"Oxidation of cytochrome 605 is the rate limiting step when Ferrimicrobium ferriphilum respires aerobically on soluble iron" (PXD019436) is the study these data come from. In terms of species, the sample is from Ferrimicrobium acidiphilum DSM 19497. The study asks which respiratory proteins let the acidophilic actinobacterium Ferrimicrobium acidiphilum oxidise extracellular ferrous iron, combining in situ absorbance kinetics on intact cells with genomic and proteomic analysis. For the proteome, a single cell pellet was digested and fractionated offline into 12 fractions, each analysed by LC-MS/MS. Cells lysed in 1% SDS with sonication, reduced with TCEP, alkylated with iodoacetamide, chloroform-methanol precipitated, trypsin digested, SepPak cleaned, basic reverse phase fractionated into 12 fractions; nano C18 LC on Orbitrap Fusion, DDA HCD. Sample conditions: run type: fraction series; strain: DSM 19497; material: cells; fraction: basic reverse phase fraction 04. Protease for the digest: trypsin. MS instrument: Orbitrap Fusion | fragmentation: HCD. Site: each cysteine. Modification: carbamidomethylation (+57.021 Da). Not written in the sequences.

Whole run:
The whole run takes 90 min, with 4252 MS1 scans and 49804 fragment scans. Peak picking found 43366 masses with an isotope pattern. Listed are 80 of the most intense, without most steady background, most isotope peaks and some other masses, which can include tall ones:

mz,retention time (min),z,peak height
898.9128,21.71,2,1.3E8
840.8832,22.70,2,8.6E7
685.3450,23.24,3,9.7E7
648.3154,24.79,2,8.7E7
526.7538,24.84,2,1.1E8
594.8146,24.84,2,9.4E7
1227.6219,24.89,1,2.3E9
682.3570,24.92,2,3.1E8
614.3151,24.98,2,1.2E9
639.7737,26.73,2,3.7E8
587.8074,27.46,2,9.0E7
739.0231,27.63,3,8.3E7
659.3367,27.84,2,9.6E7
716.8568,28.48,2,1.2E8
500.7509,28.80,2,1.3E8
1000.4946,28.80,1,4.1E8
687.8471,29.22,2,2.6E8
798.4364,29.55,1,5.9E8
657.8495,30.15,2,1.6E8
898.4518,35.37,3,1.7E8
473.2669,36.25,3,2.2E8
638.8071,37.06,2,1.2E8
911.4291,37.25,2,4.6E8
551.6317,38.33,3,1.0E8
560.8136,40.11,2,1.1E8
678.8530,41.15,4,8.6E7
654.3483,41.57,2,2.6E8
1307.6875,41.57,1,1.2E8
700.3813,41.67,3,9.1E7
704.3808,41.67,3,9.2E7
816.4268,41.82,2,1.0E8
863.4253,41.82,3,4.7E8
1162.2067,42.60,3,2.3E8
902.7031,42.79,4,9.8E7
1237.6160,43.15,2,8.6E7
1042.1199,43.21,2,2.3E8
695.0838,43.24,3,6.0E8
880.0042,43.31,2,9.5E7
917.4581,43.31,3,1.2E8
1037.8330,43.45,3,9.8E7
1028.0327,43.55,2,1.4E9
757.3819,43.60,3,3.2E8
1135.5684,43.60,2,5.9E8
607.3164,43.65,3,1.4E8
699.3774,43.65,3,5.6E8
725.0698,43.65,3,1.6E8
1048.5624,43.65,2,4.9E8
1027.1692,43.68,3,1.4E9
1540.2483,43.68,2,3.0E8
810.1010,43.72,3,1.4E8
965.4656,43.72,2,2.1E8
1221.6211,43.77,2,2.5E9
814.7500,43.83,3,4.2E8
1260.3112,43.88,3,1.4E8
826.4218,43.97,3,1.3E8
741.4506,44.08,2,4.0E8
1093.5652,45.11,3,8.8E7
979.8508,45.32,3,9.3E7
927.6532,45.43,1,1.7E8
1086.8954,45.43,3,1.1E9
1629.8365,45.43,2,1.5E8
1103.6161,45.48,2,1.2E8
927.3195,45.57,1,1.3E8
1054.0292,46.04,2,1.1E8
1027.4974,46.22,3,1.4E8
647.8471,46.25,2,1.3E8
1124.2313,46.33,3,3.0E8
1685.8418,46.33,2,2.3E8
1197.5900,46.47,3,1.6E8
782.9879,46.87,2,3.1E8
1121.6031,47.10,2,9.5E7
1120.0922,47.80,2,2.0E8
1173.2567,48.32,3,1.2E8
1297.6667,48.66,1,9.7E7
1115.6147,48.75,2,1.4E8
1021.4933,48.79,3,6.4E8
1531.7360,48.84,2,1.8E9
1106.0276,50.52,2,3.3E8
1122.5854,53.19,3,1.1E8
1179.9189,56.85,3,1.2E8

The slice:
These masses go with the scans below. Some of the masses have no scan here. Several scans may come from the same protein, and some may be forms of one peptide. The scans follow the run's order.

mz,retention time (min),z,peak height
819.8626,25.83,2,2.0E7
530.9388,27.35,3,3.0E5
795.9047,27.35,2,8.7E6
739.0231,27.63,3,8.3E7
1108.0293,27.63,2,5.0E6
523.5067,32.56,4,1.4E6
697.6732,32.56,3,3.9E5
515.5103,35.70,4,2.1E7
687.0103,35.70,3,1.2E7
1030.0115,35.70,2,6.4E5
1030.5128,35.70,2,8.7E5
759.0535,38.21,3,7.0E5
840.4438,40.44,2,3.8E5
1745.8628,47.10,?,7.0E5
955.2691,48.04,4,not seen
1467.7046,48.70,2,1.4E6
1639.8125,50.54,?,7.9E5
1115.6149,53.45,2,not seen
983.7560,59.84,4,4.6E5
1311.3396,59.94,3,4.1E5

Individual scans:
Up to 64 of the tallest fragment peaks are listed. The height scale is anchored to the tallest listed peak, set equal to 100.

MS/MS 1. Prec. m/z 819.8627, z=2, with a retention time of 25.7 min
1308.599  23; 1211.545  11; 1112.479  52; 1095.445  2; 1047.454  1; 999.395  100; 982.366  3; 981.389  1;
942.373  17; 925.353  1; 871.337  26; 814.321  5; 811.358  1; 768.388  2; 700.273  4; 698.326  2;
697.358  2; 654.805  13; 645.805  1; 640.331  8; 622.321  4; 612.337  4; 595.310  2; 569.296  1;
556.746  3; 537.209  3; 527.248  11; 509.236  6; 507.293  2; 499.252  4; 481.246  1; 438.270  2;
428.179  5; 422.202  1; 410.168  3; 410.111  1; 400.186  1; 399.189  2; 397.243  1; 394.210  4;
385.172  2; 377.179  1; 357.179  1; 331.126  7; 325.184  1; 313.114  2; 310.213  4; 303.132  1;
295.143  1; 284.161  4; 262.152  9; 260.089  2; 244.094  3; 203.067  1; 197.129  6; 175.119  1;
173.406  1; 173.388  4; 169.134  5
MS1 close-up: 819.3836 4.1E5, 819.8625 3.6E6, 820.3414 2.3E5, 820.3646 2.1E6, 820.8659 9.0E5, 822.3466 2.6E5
Top hit: AGDSPVIGAGNYCDSR
Confidence: very strong, 99%
Protein: N(4)-(Beta-N-acetylglucosaminyl)-L-asparaginase (FEAC_28500, A0A0D8FQ55)
Peak assignments: y(1) (175.119); y(2) (262.152); y(3) (377.179); y(4) (537.209); y(5) (700.273); y(6) (814.321); y(7) (871.337); y(8) (942.373); y(9) (999.395); y(10) (1112.479); y(10)²⁺ (556.746); y(11) (1211.545); y(12) (1308.599); y(12)²⁺ (654.805); y(13)²⁺ (698.326); b(3) (244.094); b(4) (331.126); b(5) (428.179); b(6) (527.248); b(7) (640.331); b(8) (697.358); b(9) (768.388); y(8)-NH3 (925.353); y(9)-H2O (981.389); y(9)-NH3 (982.366); y(10)-NH3 (1095.445); y(12)-H2O²⁺ (645.805); b(4)-H2O (313.114); b(5)-H2O (410.168); b(6)-H2O (509.236); b(7)-H2O (622.321); a(4) (303.132); a(5) (400.186); a(6) (499.252); a(7) (612.337); precursor-NH3²⁺ (811.358); int PV-CO (169.134); int PV (197.129); int DS (203.067); int GDS (260.089); int SPV (284.161); int PVI (310.213); int SPVI (397.243); int DSPV (399.189); int PVIGA (438.270)

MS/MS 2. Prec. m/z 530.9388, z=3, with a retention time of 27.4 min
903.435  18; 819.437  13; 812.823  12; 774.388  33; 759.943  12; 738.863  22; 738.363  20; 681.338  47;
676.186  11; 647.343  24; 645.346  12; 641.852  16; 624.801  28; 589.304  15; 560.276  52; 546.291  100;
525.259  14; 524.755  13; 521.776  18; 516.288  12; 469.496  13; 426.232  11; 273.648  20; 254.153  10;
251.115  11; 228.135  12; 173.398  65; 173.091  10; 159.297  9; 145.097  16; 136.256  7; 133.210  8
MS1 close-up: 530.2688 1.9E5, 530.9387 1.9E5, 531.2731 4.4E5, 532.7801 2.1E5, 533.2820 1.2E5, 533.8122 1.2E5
Top hit: TAPGVYVEEVPSSQK
Confidence: very strong, 99%
Protein: Phage tail sheath protein (FEAC_28460, A0A0D8FR14)
Peak assignments: y(5) (546.291); y(5)²⁺ (273.648); y(6) (645.346); y(7) (774.388); y(8) (903.435); b(2) (173.091); b(5) (426.232); b(6) (589.304); a(2) (145.097); precursor-NH3³⁺ (525.259)

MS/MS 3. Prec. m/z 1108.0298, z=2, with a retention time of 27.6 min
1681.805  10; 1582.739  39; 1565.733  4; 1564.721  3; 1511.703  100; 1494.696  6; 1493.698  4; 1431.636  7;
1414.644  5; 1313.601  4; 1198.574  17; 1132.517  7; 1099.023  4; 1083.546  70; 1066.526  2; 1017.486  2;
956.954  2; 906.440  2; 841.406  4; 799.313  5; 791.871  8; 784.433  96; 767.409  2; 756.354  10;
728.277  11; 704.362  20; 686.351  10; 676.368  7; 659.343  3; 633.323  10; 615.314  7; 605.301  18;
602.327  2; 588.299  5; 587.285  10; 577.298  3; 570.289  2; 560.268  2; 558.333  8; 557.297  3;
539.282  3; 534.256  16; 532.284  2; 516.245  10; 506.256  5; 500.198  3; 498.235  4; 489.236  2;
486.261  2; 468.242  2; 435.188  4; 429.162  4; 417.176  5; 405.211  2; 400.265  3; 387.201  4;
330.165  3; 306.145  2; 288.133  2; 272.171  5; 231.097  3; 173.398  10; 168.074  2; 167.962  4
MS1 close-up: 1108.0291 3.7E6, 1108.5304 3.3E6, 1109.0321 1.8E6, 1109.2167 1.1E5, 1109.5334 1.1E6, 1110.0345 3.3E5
Top hit: VGFTEVAPTDDPSDPEGTKPR
Confidence: very strong, 99%
Protein: Phage tail sheath protein (FEAC_28460, A0A0D8FR14)
Peak assignments: y(2) (272.171); y(3) (400.265); y(5) (558.333); y(7) (784.433); y(10) (1083.546); y(11) (1198.574); y(12) (1313.601); y(13) (1414.644); y(14) (1511.703); y(14)²⁺ (756.354); y(15) (1582.739); y(15)²⁺ (791.871); y(16) (1681.805); y(16)²⁺ (841.406); b(4) (405.211); b(5) (534.256); b(6) (633.323); b(7) (704.362); b(10) (1017.486); b(11) (1132.517); b(14) (1431.636); y(7)-NH3 (767.409); y(10)-NH3 (1066.526); y(14)-H2O (1493.698); y(15)-H2O (1564.721); b(4)-H2O (387.201); b(5)-H2O (516.245); b(6)-H2O (615.314); b(7)-H2O (686.351); a(7) (676.368); precursor-H2O²⁺ (1099.023); int TE (231.097); int GFT-H2O (288.133); int GFT (306.145); int TEV (330.165); int PTDD (429.162); int GFTE (435.188); y(14)-H2O iso1 (1494.696); y(15)-H2O iso1 (1565.733)

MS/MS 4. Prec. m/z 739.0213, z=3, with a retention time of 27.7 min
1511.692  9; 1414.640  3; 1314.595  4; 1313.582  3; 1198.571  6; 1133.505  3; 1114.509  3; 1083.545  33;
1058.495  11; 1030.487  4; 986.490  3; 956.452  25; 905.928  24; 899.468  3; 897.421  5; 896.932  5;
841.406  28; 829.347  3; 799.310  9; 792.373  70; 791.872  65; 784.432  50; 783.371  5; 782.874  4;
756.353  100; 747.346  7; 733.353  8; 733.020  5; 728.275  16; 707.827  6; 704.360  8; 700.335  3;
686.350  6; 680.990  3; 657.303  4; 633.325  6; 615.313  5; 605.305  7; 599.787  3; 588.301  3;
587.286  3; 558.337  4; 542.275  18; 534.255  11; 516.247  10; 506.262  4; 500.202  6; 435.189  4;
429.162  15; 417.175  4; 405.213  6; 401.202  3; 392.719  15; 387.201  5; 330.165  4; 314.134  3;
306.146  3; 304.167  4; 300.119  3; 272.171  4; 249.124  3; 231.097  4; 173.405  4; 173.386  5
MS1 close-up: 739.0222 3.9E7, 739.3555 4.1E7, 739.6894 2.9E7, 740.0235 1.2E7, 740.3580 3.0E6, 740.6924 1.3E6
Same neutral mass as scan 3, at another charge and at about the same time. Shared peaks include that scan's y(7), y(10), y(11), y(13), y(14), y(14)²⁺, y(15)²⁺ and y(16)²⁺.
Top hit: VGFTEVAPTDDPSDPEGTKPR
Confidence: very strong, 99%
Protein: Phage tail sheath protein (FEAC_28460, A0A0D8FR14)
Peak assignments: y(2) (272.171); y(5) (558.337); y(7) (784.432); y(7)²⁺ (392.719); y(9) (986.490); y(10) (1083.545); y(10)²⁺ (542.275); y(11) (1198.571); y(11)²⁺ (599.787); y(12)²⁺ (657.303); y(13) (1414.640); y(13)²⁺ (707.827); y(14) (1511.692); y(14)²⁺ (756.353); y(15)²⁺ (791.872); y(16)²⁺ (841.406); y(17)²⁺ (905.928); y(18)²⁺ (956.452); y(20)²⁺ (1058.495); b(3) (304.167); b(4) (405.213); b(5) (534.255); b(6) (633.325); b(7) (704.360); y(14)-H2O²⁺ (747.346); y(17)-NH3²⁺ (897.421); b(4)-H2O (387.201); b(5)-H2O (516.247); b(6)-H2O (615.313); b(7)-H2O (686.350); b(11)-H2O (1114.509); a(5) (506.262); precursor-H2O³⁺ (733.020); precursor-NH3³⁺ (733.353); int TE (231.097); int FT (249.124); int DPS (300.119); int GFT (306.146); int PTD (314.134); int TEV (330.165); int TEVA (401.202); int PTDD (429.162); int GFTE (435.189); y(15)²⁺ iso1 (792.373)

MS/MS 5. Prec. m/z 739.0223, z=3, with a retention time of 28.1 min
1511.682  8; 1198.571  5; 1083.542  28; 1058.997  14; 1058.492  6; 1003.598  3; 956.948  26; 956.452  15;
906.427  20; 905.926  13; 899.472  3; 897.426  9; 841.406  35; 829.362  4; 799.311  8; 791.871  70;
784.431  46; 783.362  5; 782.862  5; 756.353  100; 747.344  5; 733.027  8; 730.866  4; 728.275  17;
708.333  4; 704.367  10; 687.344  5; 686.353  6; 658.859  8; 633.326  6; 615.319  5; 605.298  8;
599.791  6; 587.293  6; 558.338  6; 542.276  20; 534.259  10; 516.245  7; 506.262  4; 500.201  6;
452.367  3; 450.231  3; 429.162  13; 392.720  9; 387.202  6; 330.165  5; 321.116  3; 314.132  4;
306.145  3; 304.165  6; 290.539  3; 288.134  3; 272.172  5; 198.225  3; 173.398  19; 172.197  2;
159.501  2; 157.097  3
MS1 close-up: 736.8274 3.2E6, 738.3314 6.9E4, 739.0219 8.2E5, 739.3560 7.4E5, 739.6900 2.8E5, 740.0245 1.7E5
The same neutral mass as scan 3, in a different charge state. The peaks in common include that scan's y(2), y(5), y(7), y(10), y(11), y(14)²⁺, y(15)²⁺ and y(16)²⁺.
Top hit: VGFTEVAPTDDPSDPEGTKPR
Confidence: very strong, 99%
Protein: Phage tail sheath protein (FEAC_28460, A0A0D8FR14)
Peak assignments: y(2) (272.172); y(5) (558.338); y(7) (784.431); y(7)²⁺ (392.720); y(8)²⁺ (450.231); y(10) (1083.542); y(10)²⁺ (542.276); y(11) (1198.571); y(11)²⁺ (599.791); y(14)²⁺ (756.353); y(15)²⁺ (791.871); y(16)²⁺ (841.406); y(17)²⁺ (905.926); y(18)²⁺ (956.452); y(20)²⁺ (1058.492); b(2) (157.097); b(3) (304.165); b(5) (534.259); b(6) (633.326); b(7) (704.367); y(14)-H2O²⁺ (747.344); y(15)-H2O²⁺ (782.862); y(15)-NH3²⁺ (783.362); b(4)-H2O (387.202); b(5)-H2O (516.245); b(6)-H2O (615.319); b(7)-H2O (686.353); a(5) (506.262); precursor-H2O³⁺ (733.027); int GFT-H2O (288.134); int GFT (306.145); int TEV (330.165); int PTDD (429.162); y(17)²⁺ iso1 (906.427); y(18)²⁺ iso1 (956.948); y(20)²⁺ iso1 (1058.997)

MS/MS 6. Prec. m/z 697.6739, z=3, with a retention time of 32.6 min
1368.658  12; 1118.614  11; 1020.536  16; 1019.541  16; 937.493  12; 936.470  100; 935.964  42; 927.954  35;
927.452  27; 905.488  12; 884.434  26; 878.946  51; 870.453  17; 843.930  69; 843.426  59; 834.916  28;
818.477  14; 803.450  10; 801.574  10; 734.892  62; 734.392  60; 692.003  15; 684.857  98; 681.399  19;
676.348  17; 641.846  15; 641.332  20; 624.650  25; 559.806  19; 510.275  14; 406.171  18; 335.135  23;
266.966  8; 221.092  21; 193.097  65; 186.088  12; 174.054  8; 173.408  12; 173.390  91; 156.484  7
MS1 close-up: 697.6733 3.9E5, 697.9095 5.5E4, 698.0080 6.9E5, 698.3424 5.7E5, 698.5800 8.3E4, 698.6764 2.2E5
Top hit: GYNAW(+31.99)VSYVNSHGGLLGHK
Confidence: strong, 90%
Protein: Leucine-binding protein domain-containing protein (FEAC_09740, A0A0D8FYA6)
Peak assignments: y(7) (681.399); y(8) (818.477); y(9) (905.488); y(10) (1019.541); y(10)²⁺ (510.275); y(11) (1118.614); y(11)²⁺ (559.806); y(12)²⁺ (641.332); y(13)²⁺ (684.857); y(14)²⁺ (734.392); y(15)²⁺ (843.426); y(16)²⁺ (878.946); y(17)²⁺ (935.964); b(2) (221.092); b(3) (335.135); b(4) (406.171); y(13)-NH3²⁺ (676.348); y(15)-NH3²⁺ (834.916); y(17)-NH3²⁺ (927.452); a(2) (193.097); precursor-NH3³⁺ (692.003); int NA (186.088); y(14)²⁺ iso1 (734.892); y(15)²⁺ iso1 (843.930); y(17)-NH3²⁺ iso1 (927.954); y(10) iso1 (1020.536)

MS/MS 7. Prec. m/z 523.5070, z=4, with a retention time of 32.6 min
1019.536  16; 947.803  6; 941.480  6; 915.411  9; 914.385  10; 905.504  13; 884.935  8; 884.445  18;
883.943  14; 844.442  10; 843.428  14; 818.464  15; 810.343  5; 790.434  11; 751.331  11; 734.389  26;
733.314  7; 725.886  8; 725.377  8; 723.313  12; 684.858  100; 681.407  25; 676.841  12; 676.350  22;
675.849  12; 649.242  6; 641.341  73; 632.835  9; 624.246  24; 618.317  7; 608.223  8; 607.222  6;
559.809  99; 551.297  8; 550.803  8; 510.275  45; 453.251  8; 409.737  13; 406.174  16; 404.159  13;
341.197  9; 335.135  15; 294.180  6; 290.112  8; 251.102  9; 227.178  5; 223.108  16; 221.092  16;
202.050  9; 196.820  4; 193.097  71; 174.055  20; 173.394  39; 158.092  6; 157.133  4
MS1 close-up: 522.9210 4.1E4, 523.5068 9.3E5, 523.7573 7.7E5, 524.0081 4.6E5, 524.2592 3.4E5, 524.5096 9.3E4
Same neutral mass as scan 6, at another charge and at about the same time. Recurring here: scan 6's y(9), y(10), y(10)²⁺, y(11)²⁺, y(12)²⁺, y(13)²⁺, y(14)²⁺ and y(15)²⁺.
Top hit: GYNAW(+31.99)VSYVNSHGGLLGHK
Confidence: strong, 90%
Protein: Leucine-binding protein domain-containing protein (FEAC_09740, A0A0D8FYA6)
Peak assignments: y(3) (341.197); y(7) (681.407); y(8) (818.464); y(8)²⁺ (409.737); y(9) (905.504); y(9)²⁺ (453.251); y(10) (1019.536); y(10)²⁺ (510.275); y(11)²⁺ (559.809); y(12)²⁺ (641.341); y(13)²⁺ (684.858); y(14)²⁺ (734.389); y(15)²⁺ (843.428); b(2) (221.092); b(3) (335.135); b(4) (406.174); b(5) (624.246); b(6) (723.313); b(7) (810.343); y(11)-H2O²⁺ (550.803); y(11)-NH3²⁺ (551.297); y(12)-NH3²⁺ (632.835); y(13)-H2O²⁺ (675.849); y(13)-NH3²⁺ (676.350); y(14)-H2O²⁺ (725.377); y(14)-NH3²⁺ (725.886); b(5)-NH3 (607.222); a(2) (193.097); int SY-CO (223.108); int LL (227.178); int SY (251.102); int AW(+31.99) (290.112); int NAW(+31.99) (404.159)

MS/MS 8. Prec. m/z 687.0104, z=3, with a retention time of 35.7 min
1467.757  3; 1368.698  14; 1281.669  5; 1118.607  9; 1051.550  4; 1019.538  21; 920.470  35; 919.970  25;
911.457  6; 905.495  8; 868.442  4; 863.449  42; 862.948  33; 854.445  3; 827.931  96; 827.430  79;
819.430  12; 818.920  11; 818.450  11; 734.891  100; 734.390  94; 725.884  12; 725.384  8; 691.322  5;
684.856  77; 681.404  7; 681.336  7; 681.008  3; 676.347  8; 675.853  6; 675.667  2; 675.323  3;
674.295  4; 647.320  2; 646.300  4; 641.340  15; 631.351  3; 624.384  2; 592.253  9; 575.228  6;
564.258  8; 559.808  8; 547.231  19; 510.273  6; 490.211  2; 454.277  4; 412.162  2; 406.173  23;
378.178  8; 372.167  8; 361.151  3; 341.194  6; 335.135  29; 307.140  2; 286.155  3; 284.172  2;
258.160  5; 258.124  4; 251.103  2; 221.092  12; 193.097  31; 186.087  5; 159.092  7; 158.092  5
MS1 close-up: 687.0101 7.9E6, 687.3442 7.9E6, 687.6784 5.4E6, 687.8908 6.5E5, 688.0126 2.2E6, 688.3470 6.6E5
Against scan 7, this peptide measures about 31.99 Da lighter. Shared peaks include scan 7's y(7), y(9), y(10), y(10)²⁺, y(11)²⁺, y(12)²⁺, y(13)²⁺ and y(14)²⁺. Shifted by that mass, divided by the ion's charge: scan 7's b(5) to 592.253, b(6) to 691.322, y(15)²⁺ to 827.430.
Top hit: GYNAWVSYVNSHGGLLGHK
Confidence: very strong, 99%
Protein: Leucine-binding protein domain-containing protein (FEAC_09740, A0A0D8FYA6)
Peak assignments: y(2) (284.172); y(3) (341.194); y(4) (454.277); y(6) (624.384); y(7) (681.404); y(9) (905.495); y(10) (1019.538); y(10)²⁺ (510.273); y(11) (1118.607); y(11)²⁺ (559.808); y(12) (1281.669); y(12)²⁺ (641.340); y(13) (1368.698); y(13)²⁺ (684.856); y(14)²⁺ (734.390); y(15)²⁺ (827.430); y(16)²⁺ (862.948); y(17)²⁺ (919.970); b(2) (221.092); b(3) (335.135); b(4) (406.173); b(5) (592.253); b(6) (691.322); y(13)-H2O²⁺ (675.853); y(13)-NH3²⁺ (676.347); y(14)-H2O²⁺ (725.384); y(15)-NH3²⁺ (818.920); y(17)-NH3²⁺ (911.457); b(5)-NH3 (575.228); b(6)-NH3 (674.295); a(2) (193.097); a(3) (307.140); a(4) (378.178); a(5) (564.258); precursor-H2O³⁺ (681.008); precursor-NH3³⁺ (681.336); int NA-CO (158.092); int NA (186.087); int SY (251.103); int AW (258.124); int WV-CO (258.160); int WV (286.155); int NAW (372.167); imm. W (159.092); y(14)-H2O²⁺ iso1 (725.884); y(14)²⁺ iso1 (734.891); y(15)²⁺ iso1 (827.931); y(16)²⁺ iso1 (863.449); y(17)²⁺ iso1 (920.470)

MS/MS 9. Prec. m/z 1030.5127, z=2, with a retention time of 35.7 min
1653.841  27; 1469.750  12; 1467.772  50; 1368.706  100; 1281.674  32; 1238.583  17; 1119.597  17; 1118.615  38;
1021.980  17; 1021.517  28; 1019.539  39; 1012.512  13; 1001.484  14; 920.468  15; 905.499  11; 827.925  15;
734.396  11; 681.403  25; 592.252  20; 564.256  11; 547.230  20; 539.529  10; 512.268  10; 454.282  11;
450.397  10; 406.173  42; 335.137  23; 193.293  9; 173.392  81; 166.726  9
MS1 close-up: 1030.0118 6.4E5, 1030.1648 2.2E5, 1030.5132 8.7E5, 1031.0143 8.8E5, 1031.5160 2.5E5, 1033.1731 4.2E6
Top hit: GYNAWVSYVNSHGGLLGHK as its M+1 isotope
Confidence: very strong, 99%
Protein: Leucine-binding protein domain-containing protein (FEAC_09740, A0A0D8FYA6)
Peak assignments: y(4) (454.282); y(7) (681.403); y(9) (905.499); y(10) (1019.539); y(11) (1118.615); y(12) (1281.674); y(13) (1368.706); y(14) (1467.772); y(14)²⁺ (734.396); y(15) (1653.841); b(3) (335.137); b(4) (406.173); b(5) (592.252); a(5) (564.256)

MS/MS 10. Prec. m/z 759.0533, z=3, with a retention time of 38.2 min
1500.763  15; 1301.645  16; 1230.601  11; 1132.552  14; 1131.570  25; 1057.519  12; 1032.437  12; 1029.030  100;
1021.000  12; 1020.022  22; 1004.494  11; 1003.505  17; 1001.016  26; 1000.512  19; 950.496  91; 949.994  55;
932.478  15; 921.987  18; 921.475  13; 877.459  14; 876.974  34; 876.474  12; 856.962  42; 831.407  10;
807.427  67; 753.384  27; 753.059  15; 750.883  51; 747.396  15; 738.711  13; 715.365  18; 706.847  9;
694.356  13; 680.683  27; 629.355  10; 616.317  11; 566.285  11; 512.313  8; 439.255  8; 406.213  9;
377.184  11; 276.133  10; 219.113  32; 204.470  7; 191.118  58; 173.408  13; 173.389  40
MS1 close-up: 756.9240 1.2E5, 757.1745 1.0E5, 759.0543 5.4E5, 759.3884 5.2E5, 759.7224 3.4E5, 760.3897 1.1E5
Top hit: AFGTGEVLAQAVQATHSFNQAK
Confidence: very strong, 99%
Protein: Leucine-binding protein domain-containing protein (FEAC_09740, A0A0D8FYA6)
Peak assignments: y(6) (694.356); y(7) (831.407); y(9) (1003.505); y(10) (1131.570); y(10)²⁺ (566.285); y(13)²⁺ (715.365); y(14) (1500.763); y(14)²⁺ (750.883); y(15)²⁺ (807.427); y(16)²⁺ (856.962); y(17)²⁺ (921.475); y(18)²⁺ (949.994); y(19)²⁺ (1000.512); y(20)²⁺ (1029.030); b(2) (219.113); b(3) (276.133); b(4) (377.184); y(13)-NH3²⁺ (706.847); y(20)-H2O²⁺ (1020.022); b(20)-NH3²⁺ (1021.000); a(2) (191.118); precursor-H2O³⁺ (753.059); precursor-NH3³⁺ (753.384); y(18)²⁺ iso1 (950.496); y(19)²⁺ iso1 (1001.016)

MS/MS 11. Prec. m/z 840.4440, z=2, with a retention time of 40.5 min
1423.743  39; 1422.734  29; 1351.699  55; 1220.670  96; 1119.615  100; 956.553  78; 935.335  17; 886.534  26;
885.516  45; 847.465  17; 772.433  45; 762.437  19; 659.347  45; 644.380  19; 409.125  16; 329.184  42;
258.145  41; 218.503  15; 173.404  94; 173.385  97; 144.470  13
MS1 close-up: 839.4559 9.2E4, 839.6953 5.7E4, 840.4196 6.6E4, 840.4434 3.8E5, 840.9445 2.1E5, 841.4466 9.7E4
Top hit: TGVAMTYALLNLQER
Confidence: very strong, 99%
Protein: Large ribosomal subunit assembly factor BipA (typA, A0A0D8FY38)
Peak assignments: y(5) (659.347); y(6) (772.433); y(7) (885.516); y(8) (956.553); y(9) (1119.615); y(10) (1220.670); y(11) (1351.699); y(12) (1422.734); b(3) (258.145); b(4) (329.184); y(12) iso1 (1423.743)

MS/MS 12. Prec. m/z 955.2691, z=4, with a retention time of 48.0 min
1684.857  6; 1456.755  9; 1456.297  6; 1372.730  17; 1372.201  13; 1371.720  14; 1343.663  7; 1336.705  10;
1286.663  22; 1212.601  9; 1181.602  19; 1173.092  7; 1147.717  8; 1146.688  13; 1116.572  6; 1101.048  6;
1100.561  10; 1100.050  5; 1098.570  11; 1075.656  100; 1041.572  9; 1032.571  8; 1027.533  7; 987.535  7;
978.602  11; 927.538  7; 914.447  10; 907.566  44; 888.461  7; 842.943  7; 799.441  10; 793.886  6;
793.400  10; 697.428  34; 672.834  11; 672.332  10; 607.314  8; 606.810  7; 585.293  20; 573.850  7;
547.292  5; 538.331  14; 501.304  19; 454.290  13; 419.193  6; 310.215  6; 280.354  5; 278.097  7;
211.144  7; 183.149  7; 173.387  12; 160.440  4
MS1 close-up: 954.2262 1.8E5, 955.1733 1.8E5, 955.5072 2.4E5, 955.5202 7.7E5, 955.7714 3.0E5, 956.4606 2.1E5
Top hit: LDLKDDVDLANMIEVMKPGTYPLVAPAPLPVPVTGK as its M+1 isotope
Confidence: very strong, 99%
Protein: Phage tail sheath protein (FEAC_28460, A0A0D8FR14)
Peak assignments: y(5) (501.304); y(7) (697.428); y(9) (907.566); y(9)²⁺ (454.290); y(10) (978.602); y(11) (1075.656); y(11)²⁺ (538.331); y(12) (1146.688); y(12)²⁺ (573.850); b(8) (914.447); b(9) (1027.533); b(10) (1098.570); b(11) (1212.601); b(11)²⁺ (606.810); b(12) (1343.663); b(12)²⁺ (672.332); b(13) (1456.755); b(14)²⁺ (793.400); b(15) (1684.857); b(15)²⁺ (842.943); b(20)²⁺ (1100.050); b(21)²⁺ (1181.602); b(23)²⁺ (1286.663); b(25)²⁺ (1371.720); b(21)-NH3²⁺ (1173.092); int PL-CO (183.149); int PL (211.144); int PLV (310.215); int PGTY (419.193); b(11)²⁺ iso1 (607.314); b(12)²⁺ iso1 (672.834); b(20)²⁺ iso1 (1100.561)

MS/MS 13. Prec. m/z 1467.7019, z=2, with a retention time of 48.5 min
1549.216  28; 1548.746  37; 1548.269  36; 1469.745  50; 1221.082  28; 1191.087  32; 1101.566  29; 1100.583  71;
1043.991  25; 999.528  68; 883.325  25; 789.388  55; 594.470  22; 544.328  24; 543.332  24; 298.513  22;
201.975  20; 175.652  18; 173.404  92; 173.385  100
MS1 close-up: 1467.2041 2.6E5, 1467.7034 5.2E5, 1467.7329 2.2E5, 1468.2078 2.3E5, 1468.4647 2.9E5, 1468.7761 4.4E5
Top hit: no confident match

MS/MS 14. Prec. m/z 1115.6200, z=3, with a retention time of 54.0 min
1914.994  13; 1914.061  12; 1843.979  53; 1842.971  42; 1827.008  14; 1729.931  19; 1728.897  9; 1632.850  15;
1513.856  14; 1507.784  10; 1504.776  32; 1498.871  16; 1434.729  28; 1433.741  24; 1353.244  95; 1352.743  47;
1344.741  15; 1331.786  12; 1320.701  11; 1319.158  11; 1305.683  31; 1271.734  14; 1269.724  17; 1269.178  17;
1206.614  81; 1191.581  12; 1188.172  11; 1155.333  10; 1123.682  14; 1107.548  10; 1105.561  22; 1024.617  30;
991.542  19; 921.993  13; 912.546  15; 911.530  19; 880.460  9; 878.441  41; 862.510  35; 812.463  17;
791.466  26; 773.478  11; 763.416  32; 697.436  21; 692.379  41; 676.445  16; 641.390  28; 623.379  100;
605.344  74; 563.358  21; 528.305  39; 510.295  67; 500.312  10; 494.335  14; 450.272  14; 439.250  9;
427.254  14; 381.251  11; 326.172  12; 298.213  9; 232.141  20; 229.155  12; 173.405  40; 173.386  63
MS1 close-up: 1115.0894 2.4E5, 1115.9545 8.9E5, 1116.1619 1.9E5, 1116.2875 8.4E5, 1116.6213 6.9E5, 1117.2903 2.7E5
Top hit: AIIETIPAPLAILDAPLQAQVTNLDASPYLGR
Confidence: very strong, 99%
Protein: Large ribosomal subunit assembly factor BipA (typA, A0A0D8FY38)
Peak assignments: y(2) (232.141); y(5) (605.344); y(6) (692.379); y(7) (763.416); y(8) (878.441); y(10) (1105.561); y(11) (1206.614); y(12) (1305.683); y(13) (1433.741); y(14) (1504.776); y(15) (1632.850); y(17) (1842.971); y(17)²⁺ (921.993); y(26)²⁺ (1352.743); b(3) (298.213); b(4) (427.254); b(5) (528.305); b(6) (641.390); y(16)-NH3 (1728.897); b(5)-H2O (510.295); b(6)-H2O (623.379); b(8)-H2O (791.466); a(5) (500.312); int PAPLA (450.272); int PAPLAI (563.358); y(26)²⁺ iso1 (1353.244); y(17) iso1 (1843.979)
Another precursor seems to contribute: FAIVASEFNQVIVDPLLAGAR/2 at m/z 1115.61, with y(7) (697.436); y(8) (812.463); y(9) (911.530); y(10) (1024.617); b(10) (1107.548); y(11) (1123.682)

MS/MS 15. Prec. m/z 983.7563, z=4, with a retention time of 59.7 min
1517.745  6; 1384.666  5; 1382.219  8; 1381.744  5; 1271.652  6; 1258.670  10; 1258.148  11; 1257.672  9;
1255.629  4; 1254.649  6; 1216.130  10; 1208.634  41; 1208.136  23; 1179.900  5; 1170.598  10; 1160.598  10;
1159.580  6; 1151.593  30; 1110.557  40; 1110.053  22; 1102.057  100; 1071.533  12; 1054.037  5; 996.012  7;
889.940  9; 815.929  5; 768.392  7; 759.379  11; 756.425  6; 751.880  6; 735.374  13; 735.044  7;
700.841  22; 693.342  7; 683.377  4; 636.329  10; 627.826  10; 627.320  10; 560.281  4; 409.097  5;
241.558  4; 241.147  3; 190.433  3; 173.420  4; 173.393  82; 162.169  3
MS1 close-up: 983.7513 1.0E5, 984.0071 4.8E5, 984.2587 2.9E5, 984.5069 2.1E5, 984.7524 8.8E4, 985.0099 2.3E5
Top hit: TGINGLSIADEVTM(+15.99)VIVPDLVTAATRPDGTIDLAMW(+31.99)K
Confidence: very weak, 25%
Alternative assignments: TGINGLSIADEVTM(+15.99)VIVPDLVTAATRPDGTIDLAM(+31.99)WK [very weak, 10%]
These differ only in where the modification sits.
Protein: Phage tail sheath protein (FEAC_28460, A0A0D8FR14), if the peptide is right
Peak assignments under the best match: y(16)²⁺ (889.940); y(18)²⁺ (996.012); y(20)²⁺ (1102.057); y(20)³⁺ (735.044); y(21)²⁺ (1151.593); y(22)²⁺ (1208.136); y(23)²⁺ (1257.672); b(8) (756.425); b(11) (1071.533); b(12) (1170.598); b(13) (1271.652); b(15) (1517.745); y(13)-H2O²⁺ (759.379); y(20)³⁺ iso1 (735.374); y(22)²⁺ iso1 (1208.634)

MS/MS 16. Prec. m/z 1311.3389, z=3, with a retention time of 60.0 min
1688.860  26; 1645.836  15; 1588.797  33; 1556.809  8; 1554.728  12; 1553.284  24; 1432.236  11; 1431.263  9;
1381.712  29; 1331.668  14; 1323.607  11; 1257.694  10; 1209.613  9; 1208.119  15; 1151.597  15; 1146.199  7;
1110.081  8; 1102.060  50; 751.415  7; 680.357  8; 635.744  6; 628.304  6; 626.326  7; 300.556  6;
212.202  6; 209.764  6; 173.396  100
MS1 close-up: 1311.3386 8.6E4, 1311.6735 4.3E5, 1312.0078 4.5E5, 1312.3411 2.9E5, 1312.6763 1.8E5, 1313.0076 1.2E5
Top hit: TGINGLSIADEVTM(+15.99)VIVPDLVTAATRPDGTIDLAMW(+31.99)K
Confidence: very weak, 30%
Alternative assignments: TGINGLSIADEVTM(+15.99)VIVPDLVTAATRPDGTIDLAM(+31.99)WK [very weak, 10%]
These differ only in where the modification sits.
Protein: Phage tail sheath protein (FEAC_28460, A0A0D8FR14), if the peptide is right
Peak assignments under the best match: y(20)²⁺ (1102.060); y(21)²⁺ (1151.597); y(25)²⁺ (1381.712); y(26)²⁺ (1431.263); y(28)²⁺ (1553.284); y(29)²⁺ (1588.797); y(31)²⁺ (1688.860); y(29)-CH4SO²⁺ (1556.809)

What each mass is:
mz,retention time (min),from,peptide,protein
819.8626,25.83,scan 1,AGDSPVIGAGNYCDSR,N(4)-(Beta-N-acetylglucosaminyl)-L-asparaginase (A0A0D8FQ55)
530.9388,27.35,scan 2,TAPGVYVEEVPSSQK,Phage tail sheath protein (A0A0D8FR14)
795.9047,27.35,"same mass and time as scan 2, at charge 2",TAPGVYVEEVPSSQK,Phage tail sheath protein (A0A0D8FR14)
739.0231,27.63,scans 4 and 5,VGFTEVAPTDDPSDPEGTKPR,Phage tail sheath protein (A0A0D8FR14)
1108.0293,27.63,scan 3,VGFTEVAPTDDPSDPEGTKPR,Phage tail sheath protein (A0A0D8FR14)
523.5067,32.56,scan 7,GYNAW(+31.99)VSYVNSHGGLLGHK,Leucine-binding protein domain-containing protein (A0A0D8FYA6)
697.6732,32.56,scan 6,GYNAW(+31.99)VSYVNSHGGLLGHK,Leucine-binding protein domain-containing protein (A0A0D8FYA6)
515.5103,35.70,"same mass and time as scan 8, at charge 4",GYNAWVSYVNSHGGLLGHK,Leucine-binding protein domain-containing protein (A0A0D8FYA6)
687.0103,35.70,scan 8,GYNAWVSYVNSHGGLLGHK,Leucine-binding protein domain-containing protein (A0A0D8FYA6)
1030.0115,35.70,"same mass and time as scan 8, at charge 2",GYNAWVSYVNSHGGLLGHK,Leucine-binding protein domain-containing protein (A0A0D8FYA6)
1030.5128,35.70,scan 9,GYNAWVSYVNSHGGLLGHK as its M+1 isotope,Leucine-binding protein domain-containing protein (A0A0D8FYA6)
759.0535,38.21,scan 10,AFGTGEVLAQAVQATHSFNQAK,Leucine-binding protein domain-containing protein (A0A0D8FYA6)
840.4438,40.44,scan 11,TGVAMTYALLNLQER,typA
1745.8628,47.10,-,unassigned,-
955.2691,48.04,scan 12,LDLKDDVDLANMIEVMKPGTYPLVAPAPLPVPVTGK as its M+1 isotope,Phage tail sheath protein (A0A0D8FR14)
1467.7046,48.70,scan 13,unassigned,-
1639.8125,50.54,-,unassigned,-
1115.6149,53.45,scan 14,AIIETIPAPLAILDAPLQAQVTNLDASPYLGR,typA
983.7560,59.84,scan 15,TGINGLSIADEVTM(+15.99)VIVPDLVTAATRPDGTIDLAMW(+31.99)K (only a guess),"Phage tail sheath protein (A0A0D8FR14), if the peptide is right"
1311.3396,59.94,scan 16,TGINGLSIADEVTM(+15.99)VIVPDLVTAATRPDGTIDLAMW(+31.99)K (only a guess),"Phage tail sheath protein (A0A0D8FR14), if the peptide is right"

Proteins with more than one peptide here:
- Scans 2, 3, 4, 5 and 12: 3 peptides of Phage tail sheath protein (FEAC_28460, A0A0D8FR14). These scans cover residues 5-19, 32-52 and 187-222 of its 521 residues. Scans 15 and 16 may belong here too.
- Scans 6, 7, 8, 9 and 10: 2 peptides of Leucine-binding protein domain-containing protein (FEAC_09740, A0A0D8FYA6). These scans cover residues 77-95 and 343-364 of its 428 residues.
- Scans 11 and 14: 2 peptides of Large ribosomal subunit assembly factor BipA (typA, A0A0D8FY38). These scans cover residues 189-220 and 492-506 of its 606 residues.